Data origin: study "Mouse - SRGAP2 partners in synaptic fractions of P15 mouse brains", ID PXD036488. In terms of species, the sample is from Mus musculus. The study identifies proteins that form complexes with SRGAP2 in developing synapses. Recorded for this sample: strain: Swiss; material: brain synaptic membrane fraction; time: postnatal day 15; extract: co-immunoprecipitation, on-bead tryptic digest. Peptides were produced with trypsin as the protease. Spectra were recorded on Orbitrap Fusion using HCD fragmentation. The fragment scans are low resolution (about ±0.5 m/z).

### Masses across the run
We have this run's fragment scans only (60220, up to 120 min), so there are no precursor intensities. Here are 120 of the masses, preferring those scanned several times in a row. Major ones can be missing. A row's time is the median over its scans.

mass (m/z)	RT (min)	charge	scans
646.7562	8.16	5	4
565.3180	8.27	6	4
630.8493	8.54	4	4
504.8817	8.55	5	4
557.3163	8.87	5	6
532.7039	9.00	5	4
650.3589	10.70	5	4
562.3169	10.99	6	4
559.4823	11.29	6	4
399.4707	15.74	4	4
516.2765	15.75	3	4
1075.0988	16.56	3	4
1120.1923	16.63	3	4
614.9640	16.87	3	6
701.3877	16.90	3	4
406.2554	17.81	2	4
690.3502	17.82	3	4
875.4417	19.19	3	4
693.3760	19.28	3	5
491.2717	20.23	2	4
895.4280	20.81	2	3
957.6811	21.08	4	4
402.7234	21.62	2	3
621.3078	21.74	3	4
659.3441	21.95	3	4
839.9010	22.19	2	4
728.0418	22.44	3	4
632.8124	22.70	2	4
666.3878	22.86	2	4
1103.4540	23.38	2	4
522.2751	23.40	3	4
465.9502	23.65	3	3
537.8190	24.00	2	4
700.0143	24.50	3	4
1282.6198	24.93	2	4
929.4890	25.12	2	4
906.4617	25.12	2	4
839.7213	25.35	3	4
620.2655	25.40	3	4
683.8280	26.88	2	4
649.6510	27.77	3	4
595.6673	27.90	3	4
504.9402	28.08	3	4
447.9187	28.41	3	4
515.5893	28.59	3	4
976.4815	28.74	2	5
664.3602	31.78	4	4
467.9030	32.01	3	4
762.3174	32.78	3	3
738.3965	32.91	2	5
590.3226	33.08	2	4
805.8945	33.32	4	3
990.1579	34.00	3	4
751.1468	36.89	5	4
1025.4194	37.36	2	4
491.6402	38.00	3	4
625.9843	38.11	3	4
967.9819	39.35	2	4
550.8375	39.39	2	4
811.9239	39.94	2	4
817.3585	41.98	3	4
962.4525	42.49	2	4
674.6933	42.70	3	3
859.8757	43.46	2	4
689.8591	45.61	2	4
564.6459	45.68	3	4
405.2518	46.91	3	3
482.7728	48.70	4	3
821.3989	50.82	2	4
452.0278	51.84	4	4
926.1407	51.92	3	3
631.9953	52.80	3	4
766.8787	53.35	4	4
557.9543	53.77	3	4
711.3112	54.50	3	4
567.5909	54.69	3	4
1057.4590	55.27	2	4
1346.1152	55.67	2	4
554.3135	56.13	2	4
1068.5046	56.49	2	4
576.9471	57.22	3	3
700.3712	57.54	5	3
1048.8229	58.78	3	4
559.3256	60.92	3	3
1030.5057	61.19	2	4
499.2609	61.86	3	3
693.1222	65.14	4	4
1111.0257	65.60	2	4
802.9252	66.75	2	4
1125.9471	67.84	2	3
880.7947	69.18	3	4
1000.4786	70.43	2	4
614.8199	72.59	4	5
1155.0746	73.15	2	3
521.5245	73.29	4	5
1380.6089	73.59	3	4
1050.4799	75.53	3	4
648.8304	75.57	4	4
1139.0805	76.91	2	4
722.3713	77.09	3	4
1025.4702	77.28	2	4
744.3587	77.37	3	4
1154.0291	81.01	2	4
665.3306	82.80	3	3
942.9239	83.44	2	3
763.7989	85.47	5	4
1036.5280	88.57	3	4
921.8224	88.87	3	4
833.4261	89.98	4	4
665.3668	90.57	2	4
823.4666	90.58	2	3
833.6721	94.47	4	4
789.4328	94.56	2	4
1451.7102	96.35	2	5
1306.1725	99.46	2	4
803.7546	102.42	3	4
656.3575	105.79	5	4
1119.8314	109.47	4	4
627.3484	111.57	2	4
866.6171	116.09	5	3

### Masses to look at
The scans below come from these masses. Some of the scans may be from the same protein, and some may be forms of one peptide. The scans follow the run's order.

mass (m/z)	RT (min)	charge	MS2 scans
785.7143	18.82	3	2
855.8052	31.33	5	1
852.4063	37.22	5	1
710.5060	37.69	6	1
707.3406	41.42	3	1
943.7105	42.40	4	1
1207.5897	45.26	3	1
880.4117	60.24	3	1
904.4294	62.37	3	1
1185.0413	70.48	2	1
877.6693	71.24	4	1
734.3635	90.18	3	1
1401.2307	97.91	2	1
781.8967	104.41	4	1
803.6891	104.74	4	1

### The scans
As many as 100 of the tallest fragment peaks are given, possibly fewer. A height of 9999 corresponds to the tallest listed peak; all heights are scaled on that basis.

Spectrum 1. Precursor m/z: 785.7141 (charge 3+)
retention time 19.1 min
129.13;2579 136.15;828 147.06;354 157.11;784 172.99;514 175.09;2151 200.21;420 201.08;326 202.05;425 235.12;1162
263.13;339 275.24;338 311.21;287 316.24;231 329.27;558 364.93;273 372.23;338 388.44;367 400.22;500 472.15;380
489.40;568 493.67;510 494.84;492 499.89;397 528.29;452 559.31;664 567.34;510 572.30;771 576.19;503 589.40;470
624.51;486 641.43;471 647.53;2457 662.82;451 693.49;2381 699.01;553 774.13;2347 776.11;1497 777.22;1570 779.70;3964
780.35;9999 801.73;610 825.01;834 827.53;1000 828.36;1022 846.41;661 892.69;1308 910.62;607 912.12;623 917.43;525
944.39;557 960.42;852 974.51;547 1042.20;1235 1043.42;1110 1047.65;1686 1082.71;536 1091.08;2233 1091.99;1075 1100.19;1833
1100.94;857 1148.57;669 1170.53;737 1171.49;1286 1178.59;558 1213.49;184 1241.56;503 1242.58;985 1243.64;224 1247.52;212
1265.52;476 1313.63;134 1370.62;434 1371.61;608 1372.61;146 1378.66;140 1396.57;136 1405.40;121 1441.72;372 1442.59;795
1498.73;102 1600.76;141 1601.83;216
Assignments:
779.70 → precursor-H2O+++
129.13 → a2+
647.53 → y17+++
1091.08 → b21++ or y20-H2O++
175.09 → y1+
1100.19 → y20++
1047.65 → y19-H2O++
892.69 → y16++
828.36 → y15++
960.42 → y9-NH3+
825.01 → b16-H2O++
572.30 → b6+
559.31 → y5-NH3+
846.41 → y8-NH3+
1178.59 → b11+
944.39 → b9+
576.19 → y5+
1265.52 → b12+
662.82 → y12++
1247.52 → b12-H2O+
1378.66 → b13+
Rank 1: GVSGDREENSFSLNSSISSARR
Conf.: confident
Alternatives: none
From: Microtubule-associated protein 2 (Map2, P20357)

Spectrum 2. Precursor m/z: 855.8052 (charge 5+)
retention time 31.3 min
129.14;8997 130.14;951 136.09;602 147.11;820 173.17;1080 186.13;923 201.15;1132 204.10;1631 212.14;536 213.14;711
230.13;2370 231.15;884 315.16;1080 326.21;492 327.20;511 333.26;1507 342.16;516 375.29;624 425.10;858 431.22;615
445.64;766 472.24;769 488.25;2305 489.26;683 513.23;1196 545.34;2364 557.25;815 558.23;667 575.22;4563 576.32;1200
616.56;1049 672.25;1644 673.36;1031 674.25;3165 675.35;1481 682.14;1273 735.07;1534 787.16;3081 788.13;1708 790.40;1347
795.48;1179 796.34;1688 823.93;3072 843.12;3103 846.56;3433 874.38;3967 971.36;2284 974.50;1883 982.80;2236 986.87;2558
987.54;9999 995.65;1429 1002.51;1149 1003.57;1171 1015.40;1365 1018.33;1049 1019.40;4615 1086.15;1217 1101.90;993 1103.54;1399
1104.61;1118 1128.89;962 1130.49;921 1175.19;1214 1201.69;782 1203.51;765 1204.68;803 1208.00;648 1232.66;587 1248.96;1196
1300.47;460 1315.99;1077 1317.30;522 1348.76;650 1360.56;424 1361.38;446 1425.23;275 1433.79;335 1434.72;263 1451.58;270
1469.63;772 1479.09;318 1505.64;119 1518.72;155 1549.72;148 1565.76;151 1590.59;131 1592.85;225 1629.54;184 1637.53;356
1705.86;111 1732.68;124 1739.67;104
Assignments:
129.14 → y1-H2O+
575.22 → y10++
545.34 → y5+
971.36 → b26+++
204.10 → y2+
333.26 → y3+
995.65 → y18++
1103.54 → y20++
790.40 → y14++ or y21+++
1002.51 → y9+
201.15 → b2+
173.17 → a2+
315.16 → y3-H2O+
1315.99 → y35+++
186.13 → y2-H2O+
147.11 → y1+
431.22 → y4-NH3+
136.09 → immonium Y
1232.66 → y11-H2O+
1433.79 → y13-NH3+
1479.09 → y26++
1434.72 → y13-NH3+ isotope
Rank 1: VTKPDLVHQEAVDKEESYESSGEHESLTM[Oxidation]ESLKPDEGK at M+1
Conf.: probable
Alternatives: none
From: Microtubule-associated protein 2 (Map2, P20357)

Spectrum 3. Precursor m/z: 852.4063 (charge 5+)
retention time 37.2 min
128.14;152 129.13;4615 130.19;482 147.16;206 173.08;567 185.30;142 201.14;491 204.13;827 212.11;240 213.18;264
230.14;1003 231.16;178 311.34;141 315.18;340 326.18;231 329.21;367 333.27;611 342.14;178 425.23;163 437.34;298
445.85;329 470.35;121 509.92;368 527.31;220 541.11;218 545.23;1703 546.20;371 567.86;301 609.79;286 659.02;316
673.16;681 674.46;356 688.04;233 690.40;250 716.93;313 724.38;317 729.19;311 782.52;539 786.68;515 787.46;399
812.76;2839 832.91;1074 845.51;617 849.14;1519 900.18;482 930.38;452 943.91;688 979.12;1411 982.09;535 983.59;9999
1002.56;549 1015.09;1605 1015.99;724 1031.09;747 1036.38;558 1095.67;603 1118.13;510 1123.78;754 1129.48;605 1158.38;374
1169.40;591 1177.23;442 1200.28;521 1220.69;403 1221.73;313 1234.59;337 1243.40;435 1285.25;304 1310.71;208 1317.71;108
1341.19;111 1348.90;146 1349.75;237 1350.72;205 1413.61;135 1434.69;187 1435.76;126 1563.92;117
Assignments:
129.13 → y1-H2O+
545.23 → y5+
849.14 → precursor-H2O^5
204.13 → y2+
1031.09 → y19++
943.91 → y17++
845.51 → b15++
333.27 → y3+
1095.67 → y20++
173.08 → a2+
1002.56 → y9+
782.52 → y14++
201.14 → b2+
1177.23 → y21++
1220.69 → y22++
546.20 → y5+ isotope
509.92 → b9++
329.21 → b3+
674.46 → y12++
315.18 → y3-H2O+
1234.59 → y11+
445.85 → b8++
716.93 → b13++
1285.25 → y23++
609.79 → b11++
1349.75 → y24++
527.31 → y5-H2O+
541.11 → b5+
147.16 → y1+
1434.69 → y13+
1435.76 → y13+ isotope
1317.71 → b12+
Rank 1: VTKPDLVHQEAVDKEESYESSGEHESLTMESLKPDEGK
Conf.: confident
Alternatives: none
From: Microtubule-associated protein 2 (Map2, P20357)

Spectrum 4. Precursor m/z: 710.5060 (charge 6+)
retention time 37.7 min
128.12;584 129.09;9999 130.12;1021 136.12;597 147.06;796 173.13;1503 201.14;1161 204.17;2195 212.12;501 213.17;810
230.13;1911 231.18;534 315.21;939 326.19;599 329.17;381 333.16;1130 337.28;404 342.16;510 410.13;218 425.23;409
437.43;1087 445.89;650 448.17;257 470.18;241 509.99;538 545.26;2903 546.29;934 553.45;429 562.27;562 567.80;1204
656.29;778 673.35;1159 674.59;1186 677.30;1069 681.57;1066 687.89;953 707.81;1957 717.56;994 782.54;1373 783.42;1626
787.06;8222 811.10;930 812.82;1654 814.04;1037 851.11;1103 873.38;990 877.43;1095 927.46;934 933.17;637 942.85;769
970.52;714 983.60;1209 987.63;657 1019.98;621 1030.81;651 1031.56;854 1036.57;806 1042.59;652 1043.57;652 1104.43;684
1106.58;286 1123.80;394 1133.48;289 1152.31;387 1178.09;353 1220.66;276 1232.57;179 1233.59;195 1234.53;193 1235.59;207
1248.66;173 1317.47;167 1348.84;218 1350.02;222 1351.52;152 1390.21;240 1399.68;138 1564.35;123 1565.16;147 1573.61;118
Same neutral mass as scan 3, at another charge and at about the same time. The peaks in common include that scan's b9++, y1+, y2+, y3+, y5+, y12++, y14++ and y22++.
Assignments:
129.09 → y1-H2O+
545.26 → y5+
204.17 → y2+
707.81 → precursor-H2O^6
173.13 → a2+
782.54 → y14++
674.59 → y12++
201.14 → b2+
673.35 → y6+
333.16 → y3+
851.11 → y15++ or y23-H2O+++
437.43 → y8++
873.38 → y8+
687.89 → y19+++
315.21 → y3-H2O+
546.29 → y5+ isotope
147.06 → y1+
656.29 → y6-NH3+
987.63 → y18++
445.89 → b8++
136.12 → immonium Y
509.99 → b9++
337.28 → y6++
329.17 → b3+
1133.48 → y10+
1220.66 → y22++
448.17 → y4+
Rank 1: VTKPDLVHQEAVDKEESYESSGEHESLTMESLKPDEGK
Conf.: confident
Alternatives: none
From: Microtubule-associated protein 2 (Map2, P20357)

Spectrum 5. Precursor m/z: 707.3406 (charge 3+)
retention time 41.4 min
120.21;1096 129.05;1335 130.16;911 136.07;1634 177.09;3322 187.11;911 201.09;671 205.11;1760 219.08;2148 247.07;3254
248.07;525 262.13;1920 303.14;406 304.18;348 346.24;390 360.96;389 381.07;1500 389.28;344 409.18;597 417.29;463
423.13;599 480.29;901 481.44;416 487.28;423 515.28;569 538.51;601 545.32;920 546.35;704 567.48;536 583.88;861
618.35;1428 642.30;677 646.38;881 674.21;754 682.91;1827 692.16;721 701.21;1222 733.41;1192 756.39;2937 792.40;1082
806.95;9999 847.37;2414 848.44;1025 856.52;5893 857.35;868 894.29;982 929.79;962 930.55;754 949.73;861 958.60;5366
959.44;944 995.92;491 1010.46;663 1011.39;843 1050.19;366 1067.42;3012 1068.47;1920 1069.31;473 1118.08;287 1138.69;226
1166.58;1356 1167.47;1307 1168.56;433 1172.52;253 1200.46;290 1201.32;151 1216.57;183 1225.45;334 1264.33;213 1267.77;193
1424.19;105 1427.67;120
Assignments:
806.95 → y14++
856.52 → y15++
958.60 → y17++
177.09 → a2+
756.39 → b7+ or y13++
262.13 → b3+
682.91 → y12++
205.11 → b2+
618.35 → y11++
129.05 → y1-H2O+
120.21 → immonium F
929.79 → y16++
187.11 → b2-H2O+
480.29 → a5+
949.73 → y17-H2O++
642.30 → y5-NH3+
538.51 → y14+++
409.18 → b4+
515.28 → y9-H2O++
Rank 1: GFGFVTFETSSDADRAREK
Conf.: confident
Alternatives: none
From: RNA binding protein fox-1 homolog 3 (Rbfox3, Q8BIF2)

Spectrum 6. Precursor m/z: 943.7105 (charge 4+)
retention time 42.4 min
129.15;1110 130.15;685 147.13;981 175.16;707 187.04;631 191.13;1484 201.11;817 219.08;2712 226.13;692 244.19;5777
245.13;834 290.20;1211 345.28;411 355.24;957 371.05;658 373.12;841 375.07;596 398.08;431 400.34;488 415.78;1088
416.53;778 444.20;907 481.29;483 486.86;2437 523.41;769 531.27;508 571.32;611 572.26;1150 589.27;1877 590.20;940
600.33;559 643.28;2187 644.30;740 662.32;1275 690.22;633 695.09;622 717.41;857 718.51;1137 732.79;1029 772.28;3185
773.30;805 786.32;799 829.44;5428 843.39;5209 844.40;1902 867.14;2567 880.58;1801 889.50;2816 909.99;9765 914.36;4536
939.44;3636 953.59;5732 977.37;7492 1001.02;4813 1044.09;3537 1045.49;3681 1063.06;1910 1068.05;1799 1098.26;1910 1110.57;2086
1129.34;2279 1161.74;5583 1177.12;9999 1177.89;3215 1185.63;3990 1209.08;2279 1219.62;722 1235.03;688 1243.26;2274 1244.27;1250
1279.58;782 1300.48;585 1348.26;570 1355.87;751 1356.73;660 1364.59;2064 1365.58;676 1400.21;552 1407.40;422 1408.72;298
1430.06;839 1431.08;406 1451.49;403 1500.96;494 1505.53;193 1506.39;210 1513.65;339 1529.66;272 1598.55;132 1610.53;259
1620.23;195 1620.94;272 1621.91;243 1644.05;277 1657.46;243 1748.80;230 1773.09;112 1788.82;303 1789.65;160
Assignments:
1177.12 → b31+++
909.99 → b23+++
977.37 → b25+++
244.19 → y2+
953.59 → b24+++
1161.74 → y30+++
829.44 → b21+++
843.39 → y8+
1001.02 → b26+++
914.36 → y9+
1185.63 → y31+++
1045.49 → y10+
939.44 → precursor-H2O++++
1044.09 → b27+++
772.28 → y7+
219.08 → b2+
867.14 → b15++
1129.34 → y29+++
1209.08 → y32+++
1243.26 → b21++
643.28 → y6+
1364.59 → b12-H2O+ or b23++
1063.06 → y27+++
844.40 → y8+ isotope
191.13 → a2+
662.32 → b17+++
290.20 → b3+
572.26 → y5+
129.15 → y1-H2O+
147.13 → y1+
355.24 → y3-H2O+
444.20 → y4+
373.12 → y3+
1430.06 → b24++
201.11 → b2-H2O+
773.30 → y7+ isotope
523.41 → y10++
226.13 → y2-H2O+
187.04 → y3++
1500.96 → b26++
1529.66 → y14+
Rank 1: FAAPAQPEEERRPRPHDEELEIEMAAEAQAEPK
Conf.: confident
Alternatives: none
From: Microtubule-associated protein 2 (Map2, P20357)

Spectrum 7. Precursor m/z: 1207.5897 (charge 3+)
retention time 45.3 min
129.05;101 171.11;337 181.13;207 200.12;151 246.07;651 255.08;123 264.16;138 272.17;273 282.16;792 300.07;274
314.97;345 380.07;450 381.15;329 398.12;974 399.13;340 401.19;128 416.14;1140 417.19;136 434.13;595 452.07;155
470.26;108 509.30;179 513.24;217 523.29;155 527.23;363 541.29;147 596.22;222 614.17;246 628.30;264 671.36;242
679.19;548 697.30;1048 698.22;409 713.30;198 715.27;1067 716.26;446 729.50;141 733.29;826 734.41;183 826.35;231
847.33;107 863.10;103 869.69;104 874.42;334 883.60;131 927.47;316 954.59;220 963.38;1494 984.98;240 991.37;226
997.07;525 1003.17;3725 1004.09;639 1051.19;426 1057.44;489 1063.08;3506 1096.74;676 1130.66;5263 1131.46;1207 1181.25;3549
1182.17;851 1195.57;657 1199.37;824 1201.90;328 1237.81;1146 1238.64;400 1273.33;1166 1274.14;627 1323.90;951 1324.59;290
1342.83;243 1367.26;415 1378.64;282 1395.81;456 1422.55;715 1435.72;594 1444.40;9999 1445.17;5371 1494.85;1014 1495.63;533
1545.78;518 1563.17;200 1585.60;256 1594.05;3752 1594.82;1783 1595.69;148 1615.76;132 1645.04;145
Assignments:
1444.40 → y29++
1130.66 → y22++
1594.05 → y32++
1003.17 → y19++
1181.25 → y23++
1063.08 → y32+++
963.38 → y29+++
1273.33 → y25++
1237.81 → y24++
416.14 → b5-H2O+
715.27 → b8-H2O+
1494.85 → y30++
1323.90 → y26++
733.29 → b8+
1096.74 → y33+++
1195.57 → b25++
246.07 → b3+
434.13 → b5+
997.07 → y30+++
1057.44 → b12-H2O+
1395.81 → y28++
716.26 → b8-H2O+ isotope
1367.26 → y27++
874.42 → y8+
272.17 → y2+
954.59 → y18++
513.24 → b6-H2O+
734.41 → b8+ isotope
1615.76 → b18+
Rank 1: SGTSTPTTPGSTAITPGTPPSYSSRTPGTPGTPSYPR at M+1
Conf.: probable
Alternatives: none
From: Microtubule-associated protein 2 (Map2, P20357)

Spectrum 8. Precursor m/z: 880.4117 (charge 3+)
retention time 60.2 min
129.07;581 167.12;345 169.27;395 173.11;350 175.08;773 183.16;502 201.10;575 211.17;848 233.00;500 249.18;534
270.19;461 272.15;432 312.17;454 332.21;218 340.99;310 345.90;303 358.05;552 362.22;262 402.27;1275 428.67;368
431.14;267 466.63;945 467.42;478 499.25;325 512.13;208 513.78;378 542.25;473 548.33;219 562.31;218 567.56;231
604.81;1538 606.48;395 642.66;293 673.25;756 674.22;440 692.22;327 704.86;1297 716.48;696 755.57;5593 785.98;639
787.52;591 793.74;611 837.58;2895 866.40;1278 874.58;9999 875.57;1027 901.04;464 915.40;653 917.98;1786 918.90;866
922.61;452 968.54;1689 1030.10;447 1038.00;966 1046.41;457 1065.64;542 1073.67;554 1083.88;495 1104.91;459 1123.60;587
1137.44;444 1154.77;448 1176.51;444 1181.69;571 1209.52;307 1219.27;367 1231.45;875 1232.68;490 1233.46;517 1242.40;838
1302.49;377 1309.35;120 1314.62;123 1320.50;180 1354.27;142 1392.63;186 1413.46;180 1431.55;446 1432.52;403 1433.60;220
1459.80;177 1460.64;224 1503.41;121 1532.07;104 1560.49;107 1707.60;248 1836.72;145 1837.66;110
Assignments:
874.58 → precursor-H2O+++
755.57 → y19+++
837.58 → y21+++
917.98 → y15++
968.54 → y16++
604.81 → y9++
704.86 → y11++
402.27 → y6++
1038.00 → y17-NH3++ or y17-H2O++
466.63 → y7++
1231.45 → b11+
175.08 → y1+
673.25 → y5-NH3+
716.48 → b13++
915.40 → y7-NH3+
358.05 → b3-H2O+
233.00 → a2+
1431.55 → b13+
272.15 → y2-NH3+
1432.52 → b13+ isotope
1302.49 → b12+
345.90 → y5++
1707.60 → b15+
548.33 → b5+
1836.72 → b16+
1837.66 → b16+ isotope
Rank 1: EMDTARTPLSEAEFEEIMNRNR
Conf.: confident
Alternatives: none
From: Cleavage and polyadenylation specificity factor subunit 6 (Cpsf6, Q6NVF9)

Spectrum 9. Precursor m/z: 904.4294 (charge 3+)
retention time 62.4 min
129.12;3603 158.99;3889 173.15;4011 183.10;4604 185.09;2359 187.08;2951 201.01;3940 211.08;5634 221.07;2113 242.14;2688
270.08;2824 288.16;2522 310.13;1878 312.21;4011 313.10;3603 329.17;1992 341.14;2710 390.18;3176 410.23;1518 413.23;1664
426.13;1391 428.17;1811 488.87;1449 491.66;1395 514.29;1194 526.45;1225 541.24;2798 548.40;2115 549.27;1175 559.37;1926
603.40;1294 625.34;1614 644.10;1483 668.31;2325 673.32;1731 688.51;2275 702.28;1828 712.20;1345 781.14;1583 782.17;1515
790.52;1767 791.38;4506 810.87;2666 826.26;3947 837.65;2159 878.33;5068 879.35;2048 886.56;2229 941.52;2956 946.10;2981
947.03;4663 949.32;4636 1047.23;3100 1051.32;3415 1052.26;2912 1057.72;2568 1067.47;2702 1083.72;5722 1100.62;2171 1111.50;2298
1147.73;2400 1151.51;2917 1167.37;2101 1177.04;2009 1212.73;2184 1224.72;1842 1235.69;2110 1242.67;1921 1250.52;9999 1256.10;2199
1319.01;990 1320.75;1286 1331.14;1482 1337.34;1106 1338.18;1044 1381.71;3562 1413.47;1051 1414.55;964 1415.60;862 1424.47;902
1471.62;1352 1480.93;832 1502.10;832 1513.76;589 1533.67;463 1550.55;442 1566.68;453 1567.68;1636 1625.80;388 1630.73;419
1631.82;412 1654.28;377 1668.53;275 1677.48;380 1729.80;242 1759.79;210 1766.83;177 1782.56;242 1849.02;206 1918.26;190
Assignments:
878.33 → y9+
949.32 → y10+
183.10 → b2-H2O+
791.38 → y8+
173.15 → a2+
201.01 → b2+
129.12 → y1-H2O+
390.18 → y4+
187.08 → y2-NH3+
1151.51 → b11-NH3+
270.08 → a3+
541.24 → b10++
1256.10 → y24++
879.35 → y9+ isotope
491.66 → b9++
603.40 → y6+
1320.75 → y25++
1630.73 → y16+
1631.82 → y16+ isotope
1729.80 → y17+
Rank 1: AEPSQLDIKVSDFGQM[Oxidation]ASGMNVDAGK
Conf.: probable
Alternatives: none
From: Microtubule-associated protein 2 (Map2, P20357)

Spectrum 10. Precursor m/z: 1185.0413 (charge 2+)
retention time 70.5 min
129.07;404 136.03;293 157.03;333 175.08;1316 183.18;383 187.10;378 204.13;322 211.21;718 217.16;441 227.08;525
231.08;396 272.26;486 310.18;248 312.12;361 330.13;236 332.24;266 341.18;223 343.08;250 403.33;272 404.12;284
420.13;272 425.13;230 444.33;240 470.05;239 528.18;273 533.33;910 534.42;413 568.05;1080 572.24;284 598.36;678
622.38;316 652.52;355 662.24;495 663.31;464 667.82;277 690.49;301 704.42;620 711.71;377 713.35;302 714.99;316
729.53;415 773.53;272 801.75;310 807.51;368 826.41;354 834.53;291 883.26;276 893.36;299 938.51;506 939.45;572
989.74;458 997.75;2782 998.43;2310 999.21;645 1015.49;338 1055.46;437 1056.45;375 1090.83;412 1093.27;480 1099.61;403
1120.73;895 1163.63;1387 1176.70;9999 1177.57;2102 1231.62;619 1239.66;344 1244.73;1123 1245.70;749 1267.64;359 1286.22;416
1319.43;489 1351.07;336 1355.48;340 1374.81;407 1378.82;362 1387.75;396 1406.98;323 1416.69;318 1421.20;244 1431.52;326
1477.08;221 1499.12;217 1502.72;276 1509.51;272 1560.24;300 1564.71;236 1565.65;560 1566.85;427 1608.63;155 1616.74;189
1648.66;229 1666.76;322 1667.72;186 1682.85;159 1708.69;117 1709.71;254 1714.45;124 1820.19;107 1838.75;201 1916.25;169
Assignments:
997.75 → y17++
998.43 → b9-NH3+
175.08 → y1+
533.33 → y4+
1120.73 → y19++
704.42 → b6+
1231.62 → b11+
938.51 → y7+
662.24 → y5+
272.26 → y2-NH3+
534.42 → y4+ isotope
1267.64 → y10+
1015.49 → b9+
420.13 → y3+
1564.71 → y13+
Rank 1: EMDTARTPLSEAEFEEIMNR
Conf.: confident
Alternatives: none
From: Cleavage and polyadenylation specificity factor subunit 6 (Cpsf6, Q6NVF9)

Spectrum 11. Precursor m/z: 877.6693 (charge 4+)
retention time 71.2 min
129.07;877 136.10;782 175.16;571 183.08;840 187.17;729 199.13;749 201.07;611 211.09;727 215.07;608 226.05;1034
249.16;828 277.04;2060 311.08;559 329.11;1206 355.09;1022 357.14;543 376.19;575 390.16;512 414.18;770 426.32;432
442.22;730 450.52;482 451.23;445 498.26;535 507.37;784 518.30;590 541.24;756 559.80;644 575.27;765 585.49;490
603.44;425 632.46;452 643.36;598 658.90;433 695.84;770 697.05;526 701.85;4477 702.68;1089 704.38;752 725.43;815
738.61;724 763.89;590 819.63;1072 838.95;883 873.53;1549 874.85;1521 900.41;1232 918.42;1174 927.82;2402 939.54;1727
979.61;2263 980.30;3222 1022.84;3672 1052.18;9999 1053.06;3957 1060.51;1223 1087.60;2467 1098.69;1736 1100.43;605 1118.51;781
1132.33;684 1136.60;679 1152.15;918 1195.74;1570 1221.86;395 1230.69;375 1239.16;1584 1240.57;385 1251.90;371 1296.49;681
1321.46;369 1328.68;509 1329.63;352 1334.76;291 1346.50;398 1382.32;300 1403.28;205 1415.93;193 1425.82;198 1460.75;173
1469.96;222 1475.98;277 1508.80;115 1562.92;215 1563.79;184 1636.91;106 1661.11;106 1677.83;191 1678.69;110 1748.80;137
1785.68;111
Assignments:
1052.18 → y20++
701.85 → y20+++
1087.60 → y21++
277.04 → b2+
939.54 → y18++
1239.16 → y24++
1195.74 → y23++
873.53 → precursor-H2O++++
874.85 → y17++
900.41 → b8-H2O+
918.42 → b8+
1152.15 → y22++
129.07 → y1-H2O+
249.16 → a2+
725.43 → y21+++
1118.51 → b10+
575.27 → b5+
704.38 → b6+
187.17 → y2-NH3+
738.61 → y14++
518.30 → y5+
376.19 → b3+
390.16 → y4+
1328.68 → y13+
1329.63 → y13+ isotope
1334.76 → b12+
1562.92 → y15+
1677.83 → y16+
1563.79 → y15+ isotope
1748.80 → y17+
1678.69 → y16+ isotope
Rank 1: FEVAQELTLSSEAPQEADSFMGVESGHIKEGGK
Conf.: confident
Alternatives: none
From: Microtubule-associated protein 2 (Map2, P20357)

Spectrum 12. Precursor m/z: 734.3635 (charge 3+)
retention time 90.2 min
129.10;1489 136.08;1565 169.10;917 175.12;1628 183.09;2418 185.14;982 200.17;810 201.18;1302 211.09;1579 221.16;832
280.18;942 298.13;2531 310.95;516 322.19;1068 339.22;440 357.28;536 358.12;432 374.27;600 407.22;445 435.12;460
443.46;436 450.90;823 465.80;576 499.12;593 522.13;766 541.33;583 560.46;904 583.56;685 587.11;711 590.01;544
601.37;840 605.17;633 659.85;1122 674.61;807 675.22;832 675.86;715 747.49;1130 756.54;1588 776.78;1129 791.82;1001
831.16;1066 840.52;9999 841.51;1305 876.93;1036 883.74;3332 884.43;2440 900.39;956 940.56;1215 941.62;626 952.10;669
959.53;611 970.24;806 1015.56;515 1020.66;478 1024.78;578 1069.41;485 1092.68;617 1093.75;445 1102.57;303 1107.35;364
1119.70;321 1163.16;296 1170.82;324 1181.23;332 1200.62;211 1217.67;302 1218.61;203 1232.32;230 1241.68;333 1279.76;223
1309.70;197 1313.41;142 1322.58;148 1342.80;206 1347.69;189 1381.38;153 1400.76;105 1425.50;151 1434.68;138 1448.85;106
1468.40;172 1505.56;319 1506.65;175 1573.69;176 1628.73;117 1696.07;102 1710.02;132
Assignments:
840.52 → y14++
883.74 → y15++
175.12 → y1+
756.54 → y12++
136.08 → immonium Y
940.56 → y16++
747.49 → y12-H2O++
659.85 → y17+++
322.19 → b3+
791.82 → y13++
900.39 → y7+
601.37 → y10++ or b6-H2O+
675.22 → y11++
450.90 → y7++
522.13 → b5+
1015.56 → y8+
435.12 → b4+
407.22 → a4+
Rank 1: [Gln->pyro-Glu]-QLPLSPAYFGEDGIFRHDR
Conf.: confident
Alternatives: none
From: Pre-B-cell leukemia transcription factor-interacting protein 1 (Pbxip1, Q3TVI8)

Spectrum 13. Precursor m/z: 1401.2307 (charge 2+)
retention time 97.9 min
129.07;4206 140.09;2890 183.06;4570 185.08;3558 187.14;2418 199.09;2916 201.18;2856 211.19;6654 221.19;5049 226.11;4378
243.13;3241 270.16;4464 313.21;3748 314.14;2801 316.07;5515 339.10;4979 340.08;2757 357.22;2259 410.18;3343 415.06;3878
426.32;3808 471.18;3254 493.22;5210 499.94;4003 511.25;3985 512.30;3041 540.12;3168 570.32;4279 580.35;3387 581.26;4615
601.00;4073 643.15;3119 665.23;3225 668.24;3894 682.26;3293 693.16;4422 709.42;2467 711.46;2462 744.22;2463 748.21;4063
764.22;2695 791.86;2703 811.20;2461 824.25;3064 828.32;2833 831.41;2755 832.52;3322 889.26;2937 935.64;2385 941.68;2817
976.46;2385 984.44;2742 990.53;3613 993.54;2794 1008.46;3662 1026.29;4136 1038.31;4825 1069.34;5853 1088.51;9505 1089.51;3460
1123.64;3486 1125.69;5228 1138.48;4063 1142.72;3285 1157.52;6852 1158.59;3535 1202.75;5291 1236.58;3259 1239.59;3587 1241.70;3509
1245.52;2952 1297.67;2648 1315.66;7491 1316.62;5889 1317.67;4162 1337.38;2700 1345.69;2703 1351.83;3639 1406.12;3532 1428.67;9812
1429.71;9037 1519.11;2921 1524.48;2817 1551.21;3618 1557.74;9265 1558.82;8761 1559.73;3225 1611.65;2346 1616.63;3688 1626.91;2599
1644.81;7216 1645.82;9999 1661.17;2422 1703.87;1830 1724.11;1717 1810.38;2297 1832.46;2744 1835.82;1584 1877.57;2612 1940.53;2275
Assignments:
1428.67 → b14+
1088.51 → b11+
1557.74 → b15+
1429.71 → b14+ isotope
1558.82 → b15+ isotope
1315.66 → b13+
1644.81 → b16+
1157.52 → y11+
1316.62 → b13+ isotope
339.10 → b3-H2O+
270.16 → b2+
570.32 → b5+
129.07 → a1+
748.21 → y7+
1158.59 → y11+ isotope
1089.51 → b11+ isotope
471.18 → b4+
201.18 → y2-H2O+
831.41 → b8+
1297.67 → b13-H2O+
1626.91 → b16-H2O+
744.22 → b7+
935.64 → b18++
357.22 → b3+
Rank 1: RLSNVSSSGSINLLESPQLATLAEDVT
Conf.: confident
Alternatives: none
From: Microtubule-associated protein 2 (Map2, P20357)

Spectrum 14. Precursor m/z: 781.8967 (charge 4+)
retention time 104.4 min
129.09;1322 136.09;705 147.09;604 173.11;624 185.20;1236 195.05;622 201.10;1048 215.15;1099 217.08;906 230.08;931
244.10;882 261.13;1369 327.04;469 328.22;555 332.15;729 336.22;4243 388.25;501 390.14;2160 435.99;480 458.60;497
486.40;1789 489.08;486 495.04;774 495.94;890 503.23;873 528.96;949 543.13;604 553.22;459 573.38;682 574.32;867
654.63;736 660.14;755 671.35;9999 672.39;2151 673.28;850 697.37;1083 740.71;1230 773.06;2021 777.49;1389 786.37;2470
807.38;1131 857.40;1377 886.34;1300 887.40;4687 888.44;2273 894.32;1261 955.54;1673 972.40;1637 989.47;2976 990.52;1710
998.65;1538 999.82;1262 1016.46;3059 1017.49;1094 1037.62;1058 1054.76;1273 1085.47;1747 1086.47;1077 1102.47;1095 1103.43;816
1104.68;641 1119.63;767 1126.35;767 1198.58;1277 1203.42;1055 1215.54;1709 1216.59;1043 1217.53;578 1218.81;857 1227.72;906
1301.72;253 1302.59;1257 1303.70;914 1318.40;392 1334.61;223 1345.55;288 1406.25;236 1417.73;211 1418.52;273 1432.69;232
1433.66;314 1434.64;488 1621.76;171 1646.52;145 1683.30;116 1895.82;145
Assignments:
671.35 → y7+
887.40 → y9+
336.22 → y7++
1016.46 → y10+
989.47 → b8+
786.37 → y8+
888.44 → y9+ isotope
390.14 → y4+
672.39 → y7+ isotope
1085.47 → b9-NH3+
990.52 → b8+ isotope
1215.54 → b10+
955.54 → y18++
972.40 → b8-NH3+
998.65 → b17++
777.49 → precursor-H2O++++
857.40 → b7-NH3+
129.09 → y1-H2O+
1198.58 → y12-H2O+ or b10-NH3+
1054.76 → b18++
1302.59 → b23-H2O++
1102.47 → b9+
1017.49 → y10+ isotope
1086.47 → b9-NH3+ isotope
201.10 → y2-NH3+
1216.59 → y12+
230.08 → b2+
1227.72 → b21++
503.23 → y5+
574.32 → y6+
1103.43 → b9+ isotope
1119.63 → b19++
332.15 → b5++
147.09 → y1+
1217.53 → y12+ isotope
388.25 → b6++
489.08 → b4-NH3+
1433.66 → b12+
1345.55 → y13+
1418.52 → b25++
1432.69 → y14+
Rank 1: QTFERLVDIICDKMSESLETDPAITAAK
Conf.: confident
Alternatives: none
From: Ras-related protein Rab-3C (Rab3c, P62823)

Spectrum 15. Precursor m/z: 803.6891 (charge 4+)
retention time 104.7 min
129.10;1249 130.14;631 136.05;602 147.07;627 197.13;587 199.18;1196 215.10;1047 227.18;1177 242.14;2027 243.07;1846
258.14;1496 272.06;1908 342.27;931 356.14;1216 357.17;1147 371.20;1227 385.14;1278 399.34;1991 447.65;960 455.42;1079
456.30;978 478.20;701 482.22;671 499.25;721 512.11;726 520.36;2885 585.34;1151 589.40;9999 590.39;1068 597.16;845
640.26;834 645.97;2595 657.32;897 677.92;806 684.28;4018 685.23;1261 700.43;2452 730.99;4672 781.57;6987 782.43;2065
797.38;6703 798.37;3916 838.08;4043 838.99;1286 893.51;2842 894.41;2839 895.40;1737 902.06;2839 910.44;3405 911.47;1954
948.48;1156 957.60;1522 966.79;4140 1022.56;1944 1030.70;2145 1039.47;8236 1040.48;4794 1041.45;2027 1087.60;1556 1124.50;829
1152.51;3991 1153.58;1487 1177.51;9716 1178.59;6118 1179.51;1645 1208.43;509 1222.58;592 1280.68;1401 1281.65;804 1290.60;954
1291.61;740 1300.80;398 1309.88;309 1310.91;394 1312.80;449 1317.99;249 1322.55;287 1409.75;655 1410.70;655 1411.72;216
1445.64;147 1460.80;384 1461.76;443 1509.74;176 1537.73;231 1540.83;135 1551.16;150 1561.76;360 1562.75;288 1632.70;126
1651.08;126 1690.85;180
Assignments:
589.40 → y12++
1177.51 → y12+
1039.47 → b9+
781.57 → y16++
797.38 → b7+
1178.59 → y12+ isotope
1040.48 → b9+ isotope
730.99 → y15++
966.79 → y19++
838.08 → y17++
684.28 → b6+
1152.51 → b21++ or b10+
798.37 → b7+ isotope
910.44 → b8+
520.36 → b9++
902.06 → y18++
645.97 → y13++
700.43 → y7+
1030.70 → y20++
399.34 → b7++
911.47 → b8+ isotope
1022.56 → b9-NH3+ or b29+++
957.60 → y19-H2O++
258.14 → a2+
1280.68 → b11+
685.23 → b6+ isotope
129.10 → a1+ or y1-H2O+
371.20 → a3+
585.34 → b5+ or y6-H2O+
1290.60 → y13+
1281.65 → b11+ isotope
1291.61 → y13+ isotope
512.11 → y10++
1409.75 → b12+
1410.70 → b12+ isotope
147.07 → y1+
1461.76 → b27++
1460.80 → y15+
1561.76 → y16+
1562.75 → y16+ isotope
1537.73 → b13+
Rank 1: RELEGVILELQEQLTGLIPGDHAPLAQGSK
Conf.: confident
Alternatives: none
From: RUN domain-containing protein 3A (Rundc3a, O08576)

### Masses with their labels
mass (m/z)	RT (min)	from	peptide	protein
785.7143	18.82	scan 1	GVSGDREENSFSLNSSISSARR	Map2
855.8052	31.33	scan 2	VTKPDLVHQEAVDKEESYESSGEHESLTM[Oxidation]ESLKPDEGK at M+1	Map2
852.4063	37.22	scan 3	VTKPDLVHQEAVDKEESYESSGEHESLTMESLKPDEGK	Map2
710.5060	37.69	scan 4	VTKPDLVHQEAVDKEESYESSGEHESLTMESLKPDEGK	Map2
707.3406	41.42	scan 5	GFGFVTFETSSDADRAREK	Rbfox3
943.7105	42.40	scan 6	FAAPAQPEEERRPRPHDEELEIEMAAEAQAEPK	Map2
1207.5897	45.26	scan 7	SGTSTPTTPGSTAITPGTPPSYSSRTPGTPGTPSYPR at M+1	Map2
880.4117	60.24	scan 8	EMDTARTPLSEAEFEEIMNRNR	Cpsf6
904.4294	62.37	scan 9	AEPSQLDIKVSDFGQM[Oxidation]ASGMNVDAGK	Map2
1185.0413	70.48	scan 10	EMDTARTPLSEAEFEEIMNR	Cpsf6
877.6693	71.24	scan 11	FEVAQELTLSSEAPQEADSFMGVESGHIKEGGK	Map2
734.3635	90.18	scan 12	[Gln->pyro-Glu]-QLPLSPAYFGEDGIFRHDR	Pbxip1
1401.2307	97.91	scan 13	RLSNVSSSGSINLLESPQLATLAEDVT	Map2
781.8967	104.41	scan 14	QTFERLVDIICDKMSESLETDPAITAAK	Rab3c
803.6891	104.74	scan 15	RELEGVILELQEQLTGLIPGDHAPLAQGSK	Rundc3a

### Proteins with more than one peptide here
- Scans 1, 2, 3, 4, 6, 7, 9, 11 and 13: 7 peptides of Microtubule-associated protein 2 (Map2, P20357). These scans cover residues 1047-1072, 1078-1110, 1120-1157, 1317-1349, 1558-1579, 1592-1628 and 1794-1820 of its 1828 residues.
- Scans 8 and 10: 2 peptides of Cleavage and polyadenylation specificity factor subunit 6 (Cpsf6, Q6NVF9). These scans cover residues 401-422 of its 551 residues.